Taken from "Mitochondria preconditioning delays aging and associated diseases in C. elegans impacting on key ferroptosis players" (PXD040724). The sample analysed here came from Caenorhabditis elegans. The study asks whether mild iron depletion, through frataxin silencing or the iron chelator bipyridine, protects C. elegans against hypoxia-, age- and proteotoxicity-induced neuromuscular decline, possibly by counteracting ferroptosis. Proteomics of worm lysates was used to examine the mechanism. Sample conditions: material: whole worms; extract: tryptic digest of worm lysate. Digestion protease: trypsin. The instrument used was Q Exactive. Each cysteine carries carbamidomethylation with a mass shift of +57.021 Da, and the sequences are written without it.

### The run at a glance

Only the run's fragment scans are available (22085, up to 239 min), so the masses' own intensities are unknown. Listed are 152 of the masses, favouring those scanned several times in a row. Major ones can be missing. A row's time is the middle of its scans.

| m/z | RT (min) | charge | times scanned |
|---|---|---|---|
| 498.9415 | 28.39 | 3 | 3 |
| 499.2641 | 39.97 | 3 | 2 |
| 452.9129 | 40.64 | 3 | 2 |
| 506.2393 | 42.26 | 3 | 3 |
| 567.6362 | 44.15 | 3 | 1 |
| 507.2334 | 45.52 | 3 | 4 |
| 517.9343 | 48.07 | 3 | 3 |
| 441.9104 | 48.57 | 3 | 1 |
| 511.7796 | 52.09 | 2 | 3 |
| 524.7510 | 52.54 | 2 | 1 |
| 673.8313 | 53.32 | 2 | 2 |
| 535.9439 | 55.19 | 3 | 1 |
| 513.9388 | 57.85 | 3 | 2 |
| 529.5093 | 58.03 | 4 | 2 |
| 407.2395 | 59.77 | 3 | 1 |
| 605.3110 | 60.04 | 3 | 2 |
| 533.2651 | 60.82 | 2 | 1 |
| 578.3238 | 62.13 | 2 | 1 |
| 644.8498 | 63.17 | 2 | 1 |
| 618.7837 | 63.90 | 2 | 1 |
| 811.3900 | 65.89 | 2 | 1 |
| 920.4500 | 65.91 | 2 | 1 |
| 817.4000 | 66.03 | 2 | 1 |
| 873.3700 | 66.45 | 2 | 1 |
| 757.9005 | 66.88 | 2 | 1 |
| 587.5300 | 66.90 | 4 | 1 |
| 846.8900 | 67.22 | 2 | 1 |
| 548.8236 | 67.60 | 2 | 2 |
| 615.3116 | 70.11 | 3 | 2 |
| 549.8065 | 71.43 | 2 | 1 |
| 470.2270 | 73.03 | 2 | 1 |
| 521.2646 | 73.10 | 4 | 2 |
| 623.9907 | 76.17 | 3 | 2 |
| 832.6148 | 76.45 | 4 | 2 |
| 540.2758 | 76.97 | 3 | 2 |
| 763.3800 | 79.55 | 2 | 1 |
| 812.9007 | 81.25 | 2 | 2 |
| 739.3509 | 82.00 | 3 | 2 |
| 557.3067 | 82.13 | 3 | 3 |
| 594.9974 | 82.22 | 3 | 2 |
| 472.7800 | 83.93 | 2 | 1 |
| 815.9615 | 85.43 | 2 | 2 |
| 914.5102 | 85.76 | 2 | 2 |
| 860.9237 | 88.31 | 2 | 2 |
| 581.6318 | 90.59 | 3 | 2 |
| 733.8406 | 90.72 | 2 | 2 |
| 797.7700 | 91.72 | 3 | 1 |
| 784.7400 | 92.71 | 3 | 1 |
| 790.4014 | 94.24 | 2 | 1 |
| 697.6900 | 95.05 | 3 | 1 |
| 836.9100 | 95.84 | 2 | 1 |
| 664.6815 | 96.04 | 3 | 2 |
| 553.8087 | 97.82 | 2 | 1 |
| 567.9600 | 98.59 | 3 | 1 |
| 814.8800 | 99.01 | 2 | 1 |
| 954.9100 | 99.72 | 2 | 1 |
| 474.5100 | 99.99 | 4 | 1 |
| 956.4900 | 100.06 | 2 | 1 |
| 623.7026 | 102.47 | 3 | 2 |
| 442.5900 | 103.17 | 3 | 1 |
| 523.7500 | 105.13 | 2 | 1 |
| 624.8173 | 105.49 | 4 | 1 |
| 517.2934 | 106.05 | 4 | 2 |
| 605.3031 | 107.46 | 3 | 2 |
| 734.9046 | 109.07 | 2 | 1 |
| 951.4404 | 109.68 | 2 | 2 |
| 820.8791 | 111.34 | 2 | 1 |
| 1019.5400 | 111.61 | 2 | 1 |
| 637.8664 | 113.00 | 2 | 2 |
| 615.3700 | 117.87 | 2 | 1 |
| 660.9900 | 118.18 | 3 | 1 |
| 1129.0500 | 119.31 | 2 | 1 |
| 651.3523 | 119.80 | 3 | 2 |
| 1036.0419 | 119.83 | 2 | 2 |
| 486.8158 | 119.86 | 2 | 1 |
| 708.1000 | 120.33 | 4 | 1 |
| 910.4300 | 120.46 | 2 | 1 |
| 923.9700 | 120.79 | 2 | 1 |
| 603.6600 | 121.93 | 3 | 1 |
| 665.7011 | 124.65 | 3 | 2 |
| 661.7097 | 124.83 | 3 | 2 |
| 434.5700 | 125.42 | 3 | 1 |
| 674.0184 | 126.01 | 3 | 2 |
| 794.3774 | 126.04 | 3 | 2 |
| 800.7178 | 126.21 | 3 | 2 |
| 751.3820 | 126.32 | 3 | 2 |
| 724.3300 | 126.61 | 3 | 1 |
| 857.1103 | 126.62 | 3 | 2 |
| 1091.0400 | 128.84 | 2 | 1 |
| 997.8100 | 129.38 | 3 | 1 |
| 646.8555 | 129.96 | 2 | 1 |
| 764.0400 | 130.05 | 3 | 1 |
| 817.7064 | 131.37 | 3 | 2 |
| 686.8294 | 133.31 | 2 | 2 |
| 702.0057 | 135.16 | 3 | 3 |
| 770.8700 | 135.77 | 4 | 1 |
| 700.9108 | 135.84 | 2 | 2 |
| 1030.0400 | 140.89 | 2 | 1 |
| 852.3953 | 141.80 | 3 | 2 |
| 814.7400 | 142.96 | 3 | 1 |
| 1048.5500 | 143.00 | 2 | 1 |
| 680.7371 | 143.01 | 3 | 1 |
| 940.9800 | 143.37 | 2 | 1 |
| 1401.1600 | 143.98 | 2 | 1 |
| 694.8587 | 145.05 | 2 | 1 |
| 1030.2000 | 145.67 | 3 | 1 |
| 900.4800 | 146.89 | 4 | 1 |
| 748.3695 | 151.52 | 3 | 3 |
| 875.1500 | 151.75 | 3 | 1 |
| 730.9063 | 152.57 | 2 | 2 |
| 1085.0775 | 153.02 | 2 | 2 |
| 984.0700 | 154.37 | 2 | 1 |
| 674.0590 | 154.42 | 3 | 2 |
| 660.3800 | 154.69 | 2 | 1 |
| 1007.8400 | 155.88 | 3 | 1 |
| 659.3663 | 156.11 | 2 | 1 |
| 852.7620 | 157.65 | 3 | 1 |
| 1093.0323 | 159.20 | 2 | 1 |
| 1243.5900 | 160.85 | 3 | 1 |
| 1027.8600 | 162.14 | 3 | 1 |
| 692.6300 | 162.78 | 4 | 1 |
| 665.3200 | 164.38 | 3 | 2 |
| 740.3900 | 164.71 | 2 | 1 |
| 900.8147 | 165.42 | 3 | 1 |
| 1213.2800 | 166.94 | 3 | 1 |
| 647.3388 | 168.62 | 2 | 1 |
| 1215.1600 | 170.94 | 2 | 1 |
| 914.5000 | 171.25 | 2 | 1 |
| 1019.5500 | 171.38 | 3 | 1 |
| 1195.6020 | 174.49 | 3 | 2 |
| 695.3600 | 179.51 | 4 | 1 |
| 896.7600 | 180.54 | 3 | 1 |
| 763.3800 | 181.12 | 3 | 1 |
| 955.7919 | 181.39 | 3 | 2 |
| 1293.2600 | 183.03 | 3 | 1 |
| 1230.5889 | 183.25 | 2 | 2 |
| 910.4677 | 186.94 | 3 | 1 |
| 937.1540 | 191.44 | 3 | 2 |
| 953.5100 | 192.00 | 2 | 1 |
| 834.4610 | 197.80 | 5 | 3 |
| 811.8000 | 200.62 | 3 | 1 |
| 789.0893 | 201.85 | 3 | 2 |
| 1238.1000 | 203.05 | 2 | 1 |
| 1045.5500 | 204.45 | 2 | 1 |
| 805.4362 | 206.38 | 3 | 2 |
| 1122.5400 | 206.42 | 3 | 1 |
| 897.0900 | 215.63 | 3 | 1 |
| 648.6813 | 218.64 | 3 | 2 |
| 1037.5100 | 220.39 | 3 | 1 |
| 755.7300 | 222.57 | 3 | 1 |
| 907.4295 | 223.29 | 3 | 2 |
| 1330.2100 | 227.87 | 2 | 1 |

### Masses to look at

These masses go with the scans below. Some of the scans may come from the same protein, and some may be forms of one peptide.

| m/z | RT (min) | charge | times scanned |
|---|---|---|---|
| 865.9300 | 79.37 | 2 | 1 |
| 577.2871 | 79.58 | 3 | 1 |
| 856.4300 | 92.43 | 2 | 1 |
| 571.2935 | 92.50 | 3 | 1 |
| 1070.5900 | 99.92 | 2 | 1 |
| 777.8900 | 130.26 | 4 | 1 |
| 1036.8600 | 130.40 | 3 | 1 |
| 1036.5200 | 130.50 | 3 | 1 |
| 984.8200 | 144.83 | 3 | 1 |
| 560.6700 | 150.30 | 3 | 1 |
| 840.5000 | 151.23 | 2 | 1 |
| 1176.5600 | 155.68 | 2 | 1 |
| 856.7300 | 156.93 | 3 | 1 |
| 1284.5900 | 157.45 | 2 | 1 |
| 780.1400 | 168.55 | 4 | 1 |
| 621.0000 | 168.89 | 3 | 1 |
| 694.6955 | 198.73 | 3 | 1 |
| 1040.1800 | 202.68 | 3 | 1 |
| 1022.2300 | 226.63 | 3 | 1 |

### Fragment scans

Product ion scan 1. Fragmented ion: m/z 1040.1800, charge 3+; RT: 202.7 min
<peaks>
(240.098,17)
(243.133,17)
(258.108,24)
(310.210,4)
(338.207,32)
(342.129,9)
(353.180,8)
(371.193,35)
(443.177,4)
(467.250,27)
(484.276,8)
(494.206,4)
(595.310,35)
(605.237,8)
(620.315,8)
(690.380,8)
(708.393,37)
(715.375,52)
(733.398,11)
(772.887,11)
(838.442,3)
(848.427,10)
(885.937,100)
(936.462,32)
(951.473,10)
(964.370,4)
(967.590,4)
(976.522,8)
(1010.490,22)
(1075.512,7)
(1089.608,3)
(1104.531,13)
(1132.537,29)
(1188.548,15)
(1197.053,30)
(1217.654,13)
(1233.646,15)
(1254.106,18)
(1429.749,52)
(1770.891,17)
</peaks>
Fragment ions:
620.315: y5
733.398: y6 +L
848.427: y7 +D
976.522: y8 +K
1089.608: y9 +L
1217.654: y10 +Q
1429.749: y12 +PD
715.375: y12++
772.887: y13++ +D
885.937: y15++ +PE
936.462: y16++ +T
1075.512: y18++ +MF
1132.537: y20++ +GG
1197.053: y21++ +E
484.276: b4
1188.548: y21-NH3++
338.207: b3-NH3
467.250: b4-NH3
595.310: b5-NH3
708.393: b6-NH3
951.473: b9-NH3
240.098: EQ-H2O internal
243.133: IE internal
258.108: EQ internal
342.129: PED internal
353.180: IEQ-H2O internal
371.193: IEQ internal
443.177: TPED internal
Candidate peptides:
1. QIIEQIEGGMFTPEDPDQLKDLSNMLR at M+1 60%
2. Q(+0.98)IIEQIEGGMFTPEDPDQLKDLSNMLR 35%

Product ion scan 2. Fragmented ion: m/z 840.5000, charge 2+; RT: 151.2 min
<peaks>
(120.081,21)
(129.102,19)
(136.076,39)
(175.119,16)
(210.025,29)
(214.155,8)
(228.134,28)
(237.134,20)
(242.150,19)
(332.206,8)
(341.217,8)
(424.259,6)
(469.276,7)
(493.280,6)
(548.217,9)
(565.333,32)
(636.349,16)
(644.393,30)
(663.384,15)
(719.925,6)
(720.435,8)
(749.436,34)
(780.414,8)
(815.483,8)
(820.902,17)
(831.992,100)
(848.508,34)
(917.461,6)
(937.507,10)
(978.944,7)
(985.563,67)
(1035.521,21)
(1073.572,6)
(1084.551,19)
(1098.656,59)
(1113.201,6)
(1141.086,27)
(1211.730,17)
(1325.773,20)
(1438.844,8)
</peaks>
Fragment ions:
175.119: y1 +R
636.349: y5
749.436: y6 +I
848.508: y7 +V
985.563: y8 +H
493.280: y8++
1098.656: y9 +L
1211.730: y10 +I
1325.773: y11 +N
663.384: y11++
1438.844: y12 +L
719.925: y12++
242.150: b2 +QL
469.276: b4 +LN
565.333: b5-NH3
815.483: b7-NH3
214.155: a2
831.992: prec-NH3++
228.134: LN internal
237.134: HV internal
341.217: LLN internal
136.076: imm Y
Candidate peptides:
1. QLLNILHVIALYNR 99%

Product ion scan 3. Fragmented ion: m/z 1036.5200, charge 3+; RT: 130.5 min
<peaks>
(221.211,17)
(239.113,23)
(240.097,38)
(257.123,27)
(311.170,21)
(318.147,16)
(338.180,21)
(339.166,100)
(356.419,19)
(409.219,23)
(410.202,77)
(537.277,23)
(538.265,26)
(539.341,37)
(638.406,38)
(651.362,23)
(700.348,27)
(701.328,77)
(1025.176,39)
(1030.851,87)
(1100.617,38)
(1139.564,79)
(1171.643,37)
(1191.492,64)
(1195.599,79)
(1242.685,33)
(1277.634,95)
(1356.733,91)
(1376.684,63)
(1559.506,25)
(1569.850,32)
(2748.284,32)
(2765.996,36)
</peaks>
Fragment ions:
539.341: y4
638.406: y5 +V
1100.617: y9
1171.643: y10 +A
1242.685: y11 +A
1356.733: y12 +N
1569.850: y14 +NV
1195.599: y21++
1376.684: y24++ +AQY
257.123: b2 +QQ
239.113: b2-H2O
240.097: b2-NH3
338.180: b3-H2O
339.166: b3-NH3
409.219: b4-H2O
410.202: b4-NH3
537.277: b5-H2O
538.265: b5-NH3
700.348: b6-H2O
701.328: b6-NH3
1030.851: prec-NH3+++
Candidate peptides:
1. QQVAQYLSDEYNVNVNAASLFDVHVKR 90%

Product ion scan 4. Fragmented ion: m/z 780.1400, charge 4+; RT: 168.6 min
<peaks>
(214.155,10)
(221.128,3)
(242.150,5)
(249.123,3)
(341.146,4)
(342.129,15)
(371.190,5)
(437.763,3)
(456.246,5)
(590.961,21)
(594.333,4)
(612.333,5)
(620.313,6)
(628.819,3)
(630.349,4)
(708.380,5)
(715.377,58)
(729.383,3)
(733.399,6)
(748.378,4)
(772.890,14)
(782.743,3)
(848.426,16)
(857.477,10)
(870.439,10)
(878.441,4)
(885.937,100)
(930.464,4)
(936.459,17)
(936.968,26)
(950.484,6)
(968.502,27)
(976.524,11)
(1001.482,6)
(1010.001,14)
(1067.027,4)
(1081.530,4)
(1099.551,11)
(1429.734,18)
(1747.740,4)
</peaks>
Fragment ions:
620.313: y5
733.399: y6 +L
848.426: y7 +D
976.524: y8 +K
1429.734: y12
715.377: y12++
772.890: y13++ +D
885.937: y15++ +PE
590.961: y15+++
936.459: y16++ +T
1010.001: y17++ +F
242.150: b2 +QI
612.333: b5 +IEQ
968.502: b9
1099.551: b10 +M
1001.482: y17-NH3++
594.333: b5-H2O
708.380: b6-NH3
950.484: b9-H2O
1081.530: b10-H2O
214.155: a2
221.128: FT-CO internal
249.123: FT internal
341.146: PDQ internal
342.129: PED internal
371.190: IEQ internal
936.968: y16++ isotope
Candidate peptides:
1. QIIEQIEGGMFTPEDPDQLKDLSNMLR 90%

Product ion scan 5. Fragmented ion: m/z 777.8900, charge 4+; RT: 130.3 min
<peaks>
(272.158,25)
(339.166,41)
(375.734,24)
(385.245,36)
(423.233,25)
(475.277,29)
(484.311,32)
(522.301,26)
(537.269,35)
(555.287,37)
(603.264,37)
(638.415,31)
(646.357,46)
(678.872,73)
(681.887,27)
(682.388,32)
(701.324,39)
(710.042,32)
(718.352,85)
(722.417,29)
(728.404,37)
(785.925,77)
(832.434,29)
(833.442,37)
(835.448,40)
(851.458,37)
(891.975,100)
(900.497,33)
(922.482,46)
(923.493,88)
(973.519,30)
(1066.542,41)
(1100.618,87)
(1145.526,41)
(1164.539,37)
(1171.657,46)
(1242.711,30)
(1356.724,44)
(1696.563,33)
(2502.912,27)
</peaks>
Against scan 3, the neutral mass is about 0.99 Da heavier. The peaks in common include scan 3's y5, y9, y10, y11 and y12.
Fragment ions:
638.415: y5
900.497: y7 +FD
1100.618: y9 +SL
1171.657: y10 +A
1242.711: y11 +A
1356.724: y12 +N
678.872: y12++
728.404: y13++ +V
785.925: y14++ +N(+0.98)
835.448: y15++ +V
555.287: b5
718.352: b6 +Y
339.166: b3-NH3
537.269: b5-H2O
701.324: b6-NH3
1145.526: b10-NH3
272.158: ASL internal
Candidate peptides:
1. QQVAQYLSDEYNVN(+0.98)VNAASLFDVHVKR 65%
2. QQVAQYLSDEYNVNVNAASLFDVHVKR at M+1 25%

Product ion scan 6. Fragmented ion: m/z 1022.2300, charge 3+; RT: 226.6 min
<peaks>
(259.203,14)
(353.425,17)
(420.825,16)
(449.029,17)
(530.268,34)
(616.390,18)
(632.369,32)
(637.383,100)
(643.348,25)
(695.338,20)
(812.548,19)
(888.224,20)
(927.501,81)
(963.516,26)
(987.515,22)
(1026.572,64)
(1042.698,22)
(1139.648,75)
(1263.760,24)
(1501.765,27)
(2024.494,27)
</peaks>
Fragment ions: none made
Candidate peptides: none found

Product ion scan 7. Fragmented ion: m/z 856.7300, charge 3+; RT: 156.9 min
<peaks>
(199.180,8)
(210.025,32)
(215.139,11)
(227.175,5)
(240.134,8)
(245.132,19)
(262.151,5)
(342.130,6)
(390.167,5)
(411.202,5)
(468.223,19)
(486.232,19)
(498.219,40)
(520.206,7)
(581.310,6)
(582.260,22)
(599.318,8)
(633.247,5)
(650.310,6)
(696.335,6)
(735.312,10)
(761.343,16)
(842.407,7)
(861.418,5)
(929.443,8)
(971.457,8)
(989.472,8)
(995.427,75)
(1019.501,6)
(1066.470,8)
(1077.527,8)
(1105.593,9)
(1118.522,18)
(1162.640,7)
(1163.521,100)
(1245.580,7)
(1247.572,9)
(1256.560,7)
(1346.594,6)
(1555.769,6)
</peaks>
Fragment ions:
735.312: y6
995.427: y8 +PY
498.219: y8++
1066.470: y9 +A
1163.521: y10 +P
582.260: y10++
486.232: b4
599.318: b5 +I
842.407: b7 +DQ
989.472: b8 +F
1118.522: b9 +E
1346.594: y12-NH3
411.202: b3-H2O
468.223: b4-H2O
581.310: b5-H2O
696.335: b6-H2O
971.457: b8-H2O
1555.769: b14-H2O
215.139: a2
390.167: PYE internal
520.206: DQFE internal
633.247: PYENE internal
761.343: PYENEK internal
Candidate peptides:
1. EIWGIDQFESSLPAPYENEKSE 90%

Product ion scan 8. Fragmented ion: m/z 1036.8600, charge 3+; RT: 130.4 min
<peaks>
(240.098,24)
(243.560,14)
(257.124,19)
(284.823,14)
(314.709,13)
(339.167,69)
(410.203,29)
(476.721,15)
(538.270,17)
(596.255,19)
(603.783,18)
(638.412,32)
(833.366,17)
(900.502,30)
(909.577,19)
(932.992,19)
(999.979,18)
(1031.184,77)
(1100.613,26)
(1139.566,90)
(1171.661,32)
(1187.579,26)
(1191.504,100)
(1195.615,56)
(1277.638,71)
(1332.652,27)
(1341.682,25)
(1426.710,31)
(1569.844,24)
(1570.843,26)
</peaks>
Fragment ions:
638.412: y5
900.502: y7 +FD
1100.613: y9 +SL
1171.661: y10 +A
1569.844: y14
1139.566: y20++
1277.638: y22++ +YL
1341.682: y23++ +Q
1426.710: y25++ +VA
257.124: b2 +QQ
1187.579: y21-NH3++
1332.652: y23-H2O++
240.098: b2-NH3
339.167: b3-NH3
410.203: b4-NH3
538.270: b5-NH3
1031.184: prec-NH3+++
1570.843: y14 isotope
Candidate peptides:
1. QQVAQYLSDEYN(+0.98)VNVNAASLFDVHVKR 35%
2. QQVAQYLSDEYNVN(+0.98)VNAASLFDVHVKR 25%
3. QQVAQYLSDEYNVNVN(+0.98)AASLFDVHVKR 15%
4. QQVAQYLSDEYNVNVNAASLFDVHVKR at M+1 10%

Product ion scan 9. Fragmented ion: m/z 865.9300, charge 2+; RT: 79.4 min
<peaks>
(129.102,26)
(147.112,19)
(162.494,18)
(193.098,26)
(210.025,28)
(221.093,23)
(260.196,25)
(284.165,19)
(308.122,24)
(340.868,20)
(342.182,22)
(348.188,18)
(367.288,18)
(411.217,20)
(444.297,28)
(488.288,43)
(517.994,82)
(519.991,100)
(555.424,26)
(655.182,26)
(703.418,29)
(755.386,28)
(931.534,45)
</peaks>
Fragment ions:
147.112: y1 +K
260.196: y2 +L
488.288: y4 +PM
703.418: y6 +KS
931.534: y8 +ID
755.386: y13++
221.093: b2 +GY
308.122: b3 +S
129.102: y1-H2O
193.098: a2
342.182: PML internal
Candidate peptides:
1. GYSSQEFIDKSPMLK at M+1 99%

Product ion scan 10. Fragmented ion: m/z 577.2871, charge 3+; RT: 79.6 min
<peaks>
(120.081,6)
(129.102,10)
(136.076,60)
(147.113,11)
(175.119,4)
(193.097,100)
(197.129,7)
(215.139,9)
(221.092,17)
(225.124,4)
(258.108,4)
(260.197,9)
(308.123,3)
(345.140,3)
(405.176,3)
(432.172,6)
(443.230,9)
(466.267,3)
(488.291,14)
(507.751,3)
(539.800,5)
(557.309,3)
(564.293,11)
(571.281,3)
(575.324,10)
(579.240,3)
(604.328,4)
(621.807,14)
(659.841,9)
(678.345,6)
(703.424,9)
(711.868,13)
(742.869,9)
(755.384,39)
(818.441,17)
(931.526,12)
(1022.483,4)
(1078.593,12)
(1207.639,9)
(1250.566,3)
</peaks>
Fragment ions:
147.113: y1 +K
260.197: y2 +L
488.291: y4 +PM
575.324: y5 +S
703.424: y6 +K
818.441: y7 +D
931.526: y8 +I
466.267: y8++
1078.593: y9 +F
539.800: y9++
1207.639: y10 +E
604.328: y10++
711.868: y12++ +SQ
755.384: y13++ +S
221.092: b2 +GY
308.123: b3 +S
129.102: y1-H2O
557.309: y5-H2O
659.841: y11-NH3++
193.097: a2
571.281: prec-H2O+++
258.108: QE internal
345.140: SQE internal
405.176: QEF internal
432.172: SSQE internal
120.081: imm F
136.076: imm Y
Candidate peptides:
1. GYSSQEFIDKSPMLK 99%

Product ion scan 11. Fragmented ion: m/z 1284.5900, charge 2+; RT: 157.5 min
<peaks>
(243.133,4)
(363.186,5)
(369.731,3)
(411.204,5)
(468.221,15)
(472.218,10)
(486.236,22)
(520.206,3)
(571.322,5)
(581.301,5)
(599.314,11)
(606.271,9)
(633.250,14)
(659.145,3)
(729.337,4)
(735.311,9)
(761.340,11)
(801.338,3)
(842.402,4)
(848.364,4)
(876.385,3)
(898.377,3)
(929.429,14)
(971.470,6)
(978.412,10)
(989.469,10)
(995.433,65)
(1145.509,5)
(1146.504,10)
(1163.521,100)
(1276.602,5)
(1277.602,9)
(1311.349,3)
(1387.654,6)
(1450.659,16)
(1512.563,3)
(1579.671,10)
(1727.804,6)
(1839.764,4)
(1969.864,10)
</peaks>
Same neutral mass as scan 7, in a different charge state. Recurring here: that scan's b4, b5, b7, b8, y6, y8 and y10.
Fragment ions:
363.186: y3 +KSE
606.271: y5 +NE
735.311: y6 +E
898.377: y7 +Y
995.433: y8 +P
1163.521: y10 +PA
1276.602: y11 +L
1450.659: y13 +SS
1969.864: y17
243.133: b2 +EI
486.236: b4 +WG
599.314: b5 +I
842.402: b7 +DQ
989.469: b8 +F
978.412: y8-NH3
1145.509: y10-H2O
1146.504: y10-NH3
411.204: b3-H2O
468.221: b4-H2O
581.301: b5-H2O
971.470: b8-H2O
1387.654: b12-H2O
571.322: a5
472.218: WGID internal
520.206: DQFE internal
633.250: PYENE internal
761.340: PYENEK internal
Candidate peptides:
1. EIWGIDQFESSLPAPYENEKSE 99%

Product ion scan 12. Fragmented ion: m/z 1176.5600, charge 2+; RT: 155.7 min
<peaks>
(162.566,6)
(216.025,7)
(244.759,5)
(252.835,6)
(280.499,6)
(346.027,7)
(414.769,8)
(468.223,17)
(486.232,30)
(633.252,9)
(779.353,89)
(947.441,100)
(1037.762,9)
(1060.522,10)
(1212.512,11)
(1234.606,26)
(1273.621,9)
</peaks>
Compared with scan 11, the neutral mass is about 216.06 Da lighter. Shared peaks include that scan's b4. Shifted by that mass: scan 11's y10 to 947.441 (y8 here), y11 to 1060.522 (y9 here).
Fragment ions:
779.353: y6
947.441: y8 +PA
1060.522: y9 +L
486.232: b4
468.223: b4-H2O
633.252: PYENE internal
Candidate peptides:
1. EIWGIDQFESSLPAPYENEK 90%

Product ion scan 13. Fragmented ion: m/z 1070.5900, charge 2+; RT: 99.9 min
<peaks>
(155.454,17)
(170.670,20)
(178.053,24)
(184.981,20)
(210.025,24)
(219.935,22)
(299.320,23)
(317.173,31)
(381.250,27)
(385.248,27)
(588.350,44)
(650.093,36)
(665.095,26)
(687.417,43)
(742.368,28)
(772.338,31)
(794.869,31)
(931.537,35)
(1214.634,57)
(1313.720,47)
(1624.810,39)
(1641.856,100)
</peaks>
Fragment ions:
588.350: y5
687.417: y6 +V
1313.720: y12
1641.856: y15 +AEQ
381.250: b4-H2O
385.248: ITAV internal
Candidate peptides:
1. LITAVAEQVNNDAIVGDRLK at M+1 90%

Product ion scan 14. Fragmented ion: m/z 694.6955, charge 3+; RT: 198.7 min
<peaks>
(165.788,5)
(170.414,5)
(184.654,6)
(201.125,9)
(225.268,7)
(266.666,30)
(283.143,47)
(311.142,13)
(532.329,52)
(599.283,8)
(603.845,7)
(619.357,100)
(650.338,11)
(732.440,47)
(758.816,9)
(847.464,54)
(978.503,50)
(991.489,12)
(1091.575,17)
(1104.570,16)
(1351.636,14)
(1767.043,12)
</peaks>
Fragment ions:
532.329: y4
266.666: y4++
619.357: y5 +S
732.440: y6 +I
847.464: y7 +D
978.503: y8 +M
1091.575: y9 +L
311.142: b2 +YF
991.489: b8
1104.570: b9 +L
283.143: a2
201.125: SL internal
Candidate peptides:
1. YFESLHTLLMDISPLFR 90%

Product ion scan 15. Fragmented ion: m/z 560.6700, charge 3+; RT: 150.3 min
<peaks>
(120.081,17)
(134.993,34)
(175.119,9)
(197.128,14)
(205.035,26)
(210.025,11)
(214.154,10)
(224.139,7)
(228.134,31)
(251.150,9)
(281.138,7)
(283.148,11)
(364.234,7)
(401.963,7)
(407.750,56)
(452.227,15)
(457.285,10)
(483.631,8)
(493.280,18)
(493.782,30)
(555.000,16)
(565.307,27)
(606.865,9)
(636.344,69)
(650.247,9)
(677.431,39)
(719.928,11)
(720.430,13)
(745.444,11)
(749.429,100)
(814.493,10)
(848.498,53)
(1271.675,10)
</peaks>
Same neutral mass as scan 2, in a different charge state. The peaks in common include that scan's y1, y5, y6, y7, y8++ and y12++.
Fragment ions:
175.119: y1 +R
452.227: y3 +YN
565.307: y4 +L
636.344: y5 +A
749.429: y6 +I
848.498: y7 +V
493.280: y8++ +H
719.928: y12++
224.139: b2-H2O
677.431: b6-H2O
814.493: b7-H2O
407.750: b7-H2O++
457.285: b8-H2O++
214.154: a2
228.134: LN internal
251.150: LH internal
364.234: ILH internal
720.430: y12++ isotope
Candidate peptides:
1. QLLNILHVIALYNR 99%

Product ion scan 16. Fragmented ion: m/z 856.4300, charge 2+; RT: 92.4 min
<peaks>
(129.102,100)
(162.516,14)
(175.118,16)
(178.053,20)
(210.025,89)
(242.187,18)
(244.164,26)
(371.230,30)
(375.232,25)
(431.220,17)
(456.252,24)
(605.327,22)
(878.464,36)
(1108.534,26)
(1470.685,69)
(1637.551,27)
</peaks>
Fragment ions:
175.118: y1 +R
375.232: y3 +SI
878.464: y8
1470.685: y13
242.187: b2 +LK
371.230: b3 +E
605.327: b5 +YA
431.220: y8-NH3++
Candidate peptides:
1. LKEYANDAGFLDSIR 90%

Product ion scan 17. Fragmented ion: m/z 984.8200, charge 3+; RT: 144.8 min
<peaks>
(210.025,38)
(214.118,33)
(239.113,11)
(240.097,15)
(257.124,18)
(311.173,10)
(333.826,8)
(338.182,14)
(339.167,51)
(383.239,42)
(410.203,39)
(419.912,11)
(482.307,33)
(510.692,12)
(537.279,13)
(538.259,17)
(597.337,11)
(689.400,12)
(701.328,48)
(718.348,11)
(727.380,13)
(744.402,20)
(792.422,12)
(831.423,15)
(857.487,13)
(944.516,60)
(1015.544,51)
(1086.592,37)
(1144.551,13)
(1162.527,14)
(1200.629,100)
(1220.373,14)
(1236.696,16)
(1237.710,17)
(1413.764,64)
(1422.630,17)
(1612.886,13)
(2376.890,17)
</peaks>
Fragment ions:
383.239: y3 +HVK
482.307: y4 +V
597.337: y5 +D
744.402: y6 +F
857.487: y7 +L
944.516: y8 +S
1015.544: y9 +A
1086.592: y10 +A
1200.629: y11 +N
257.124: b2 +QQ
718.348: b6
831.423: b7 +L
1162.527: b10 +SDE
727.380: y6-NH3
239.113: b2-H2O
240.097: b2-NH3
338.182: b3-H2O
339.167: b3-NH3
410.203: b4-NH3
537.279: b5-H2O
538.259: b5-NH3
701.328: b6-NH3
1422.630: b12-NH3
214.118: NV internal
Candidate peptides:
1. QQVAQYLSDEYNVNVNAASLFDVHVK at M+1 75%
2. QQVAQYLSDEYN(+0.98)VNVNAASLFDVHVK 20%

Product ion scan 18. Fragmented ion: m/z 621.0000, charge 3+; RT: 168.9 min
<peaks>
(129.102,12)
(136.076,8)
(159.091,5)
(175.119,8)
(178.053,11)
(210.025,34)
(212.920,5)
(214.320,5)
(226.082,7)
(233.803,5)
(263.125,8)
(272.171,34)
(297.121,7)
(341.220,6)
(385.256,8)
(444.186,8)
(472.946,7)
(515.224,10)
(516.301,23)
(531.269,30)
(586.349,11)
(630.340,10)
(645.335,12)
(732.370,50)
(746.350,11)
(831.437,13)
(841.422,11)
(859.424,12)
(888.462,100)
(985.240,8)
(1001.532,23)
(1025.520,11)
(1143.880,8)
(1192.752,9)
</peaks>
Fragment ions:
175.119: y1 +R
272.171: y2 +P
385.256: y3 +L
516.301: y4 +M
645.335: y5 +E
732.370: y6 +S
831.437: y7 +V
888.462: y8 +G
1001.532: y9 +I
746.350: b7
859.424: b8 +L
226.082: b2-H2O
297.121: b3-H2O
444.186: b4-H2O
515.224: b5-H2O
841.422: b8-H2O
341.220: NLI internal
Candidate peptides:
1. ENAFAVNLIGVSEMLPR at M+1 99%

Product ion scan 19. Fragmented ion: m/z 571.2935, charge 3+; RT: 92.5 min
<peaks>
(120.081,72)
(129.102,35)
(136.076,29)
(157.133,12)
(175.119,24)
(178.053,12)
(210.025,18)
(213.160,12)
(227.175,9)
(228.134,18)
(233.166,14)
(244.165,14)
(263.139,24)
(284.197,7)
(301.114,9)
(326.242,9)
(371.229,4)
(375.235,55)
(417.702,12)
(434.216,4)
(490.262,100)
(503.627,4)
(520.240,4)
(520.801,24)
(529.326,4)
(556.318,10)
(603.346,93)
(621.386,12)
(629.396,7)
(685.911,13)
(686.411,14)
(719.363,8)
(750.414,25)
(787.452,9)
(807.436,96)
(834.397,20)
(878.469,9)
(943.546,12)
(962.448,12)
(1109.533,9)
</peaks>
The same neutral mass as scan 16, in a different charge state and at about the same time. Shared peaks include that scan's b3, y1, y3 and y8.
Fragment ions:
175.119: y1 +R
375.235: y3 +SI
490.262: y4 +D
603.346: y5 +L
750.414: y6 +F
807.436: y7 +G
878.469: y8 +A
371.229: b3 +LKE
834.397: b7
417.702: b7++
962.448: b9 +AG
1109.533: b10 +F
301.114: AND internal
120.081: imm F
136.076: imm Y
Candidate peptides:
1. LKEYANDAGFLDSIR 98%

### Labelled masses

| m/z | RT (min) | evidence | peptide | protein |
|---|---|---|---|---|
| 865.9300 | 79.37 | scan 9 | GYSSQEFIDKSPMLK at M+1 | pygl-1 |
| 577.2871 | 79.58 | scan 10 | GYSSQEFIDKSPMLK | pygl-1 |
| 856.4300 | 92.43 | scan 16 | LKEYANDAGFLDSIR | pygl-1 |
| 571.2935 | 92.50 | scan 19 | LKEYANDAGFLDSIR | pygl-1 |
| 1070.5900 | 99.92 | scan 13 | LITAVAEQVNNDAIVGDRLK at M+1 | pygl-1 |
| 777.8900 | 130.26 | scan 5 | QQVAQYLSDEYNVN(+0.98)VNAASLFDVHVKR (uncertain) | pygl-1 |
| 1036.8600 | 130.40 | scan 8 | QQVAQYLSDEYN(+0.98)VNVNAASLFDVHVKR (uncertain) | pygl-1 |
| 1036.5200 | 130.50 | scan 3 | QQVAQYLSDEYNVNVNAASLFDVHVKR | pygl-1 |
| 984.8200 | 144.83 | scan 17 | QQVAQYLSDEYNVNVNAASLFDVHVK at M+1 (uncertain) | pygl-1 |
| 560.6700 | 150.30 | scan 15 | QLLNILHVIALYNR | pygl-1 |
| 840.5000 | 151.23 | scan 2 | QLLNILHVIALYNR | pygl-1 |
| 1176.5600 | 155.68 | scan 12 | EIWGIDQFESSLPAPYENEK | pygl-1 |
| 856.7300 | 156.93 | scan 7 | EIWGIDQFESSLPAPYENEKSE | pygl-1 |
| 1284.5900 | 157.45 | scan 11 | EIWGIDQFESSLPAPYENEKSE | pygl-1 |
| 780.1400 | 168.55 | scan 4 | QIIEQIEGGMFTPEDPDQLKDLSNMLR | pygl-1 |
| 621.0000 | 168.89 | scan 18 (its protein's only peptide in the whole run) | ENAFAVNLIGVSEMLPR at M+1 | lelo-1 (rests on one peptide) |
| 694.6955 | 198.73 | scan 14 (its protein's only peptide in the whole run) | YFESLHTLLMDISPLFR | lelo-1 (rests on one peptide) |
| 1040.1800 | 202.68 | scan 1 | QIIEQIEGGMFTPEDPDQLKDLSNMLR at M+1 (uncertain) | pygl-1 |
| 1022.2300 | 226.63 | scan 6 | unknown | - |

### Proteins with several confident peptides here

- Scans 1, 2, 3, 4, 5, 7, 8, 9, 10, 11, 12, 13, 15, 16, 17 and 19: 9 peptides of Alpha-1,4 glucan phosphorylase (pygl-1, Q9N5U1). These scans cover residues 559-573, 581-607, 614-627, 660-679, 763-804 and 861-882 of its 882 residues.
- Scans 14 and 18: 2 peptides of GSKIP domain-containing protein (lelo-1, Q22757). These scans cover residues 52-68 and 117-133 of its 156 residues.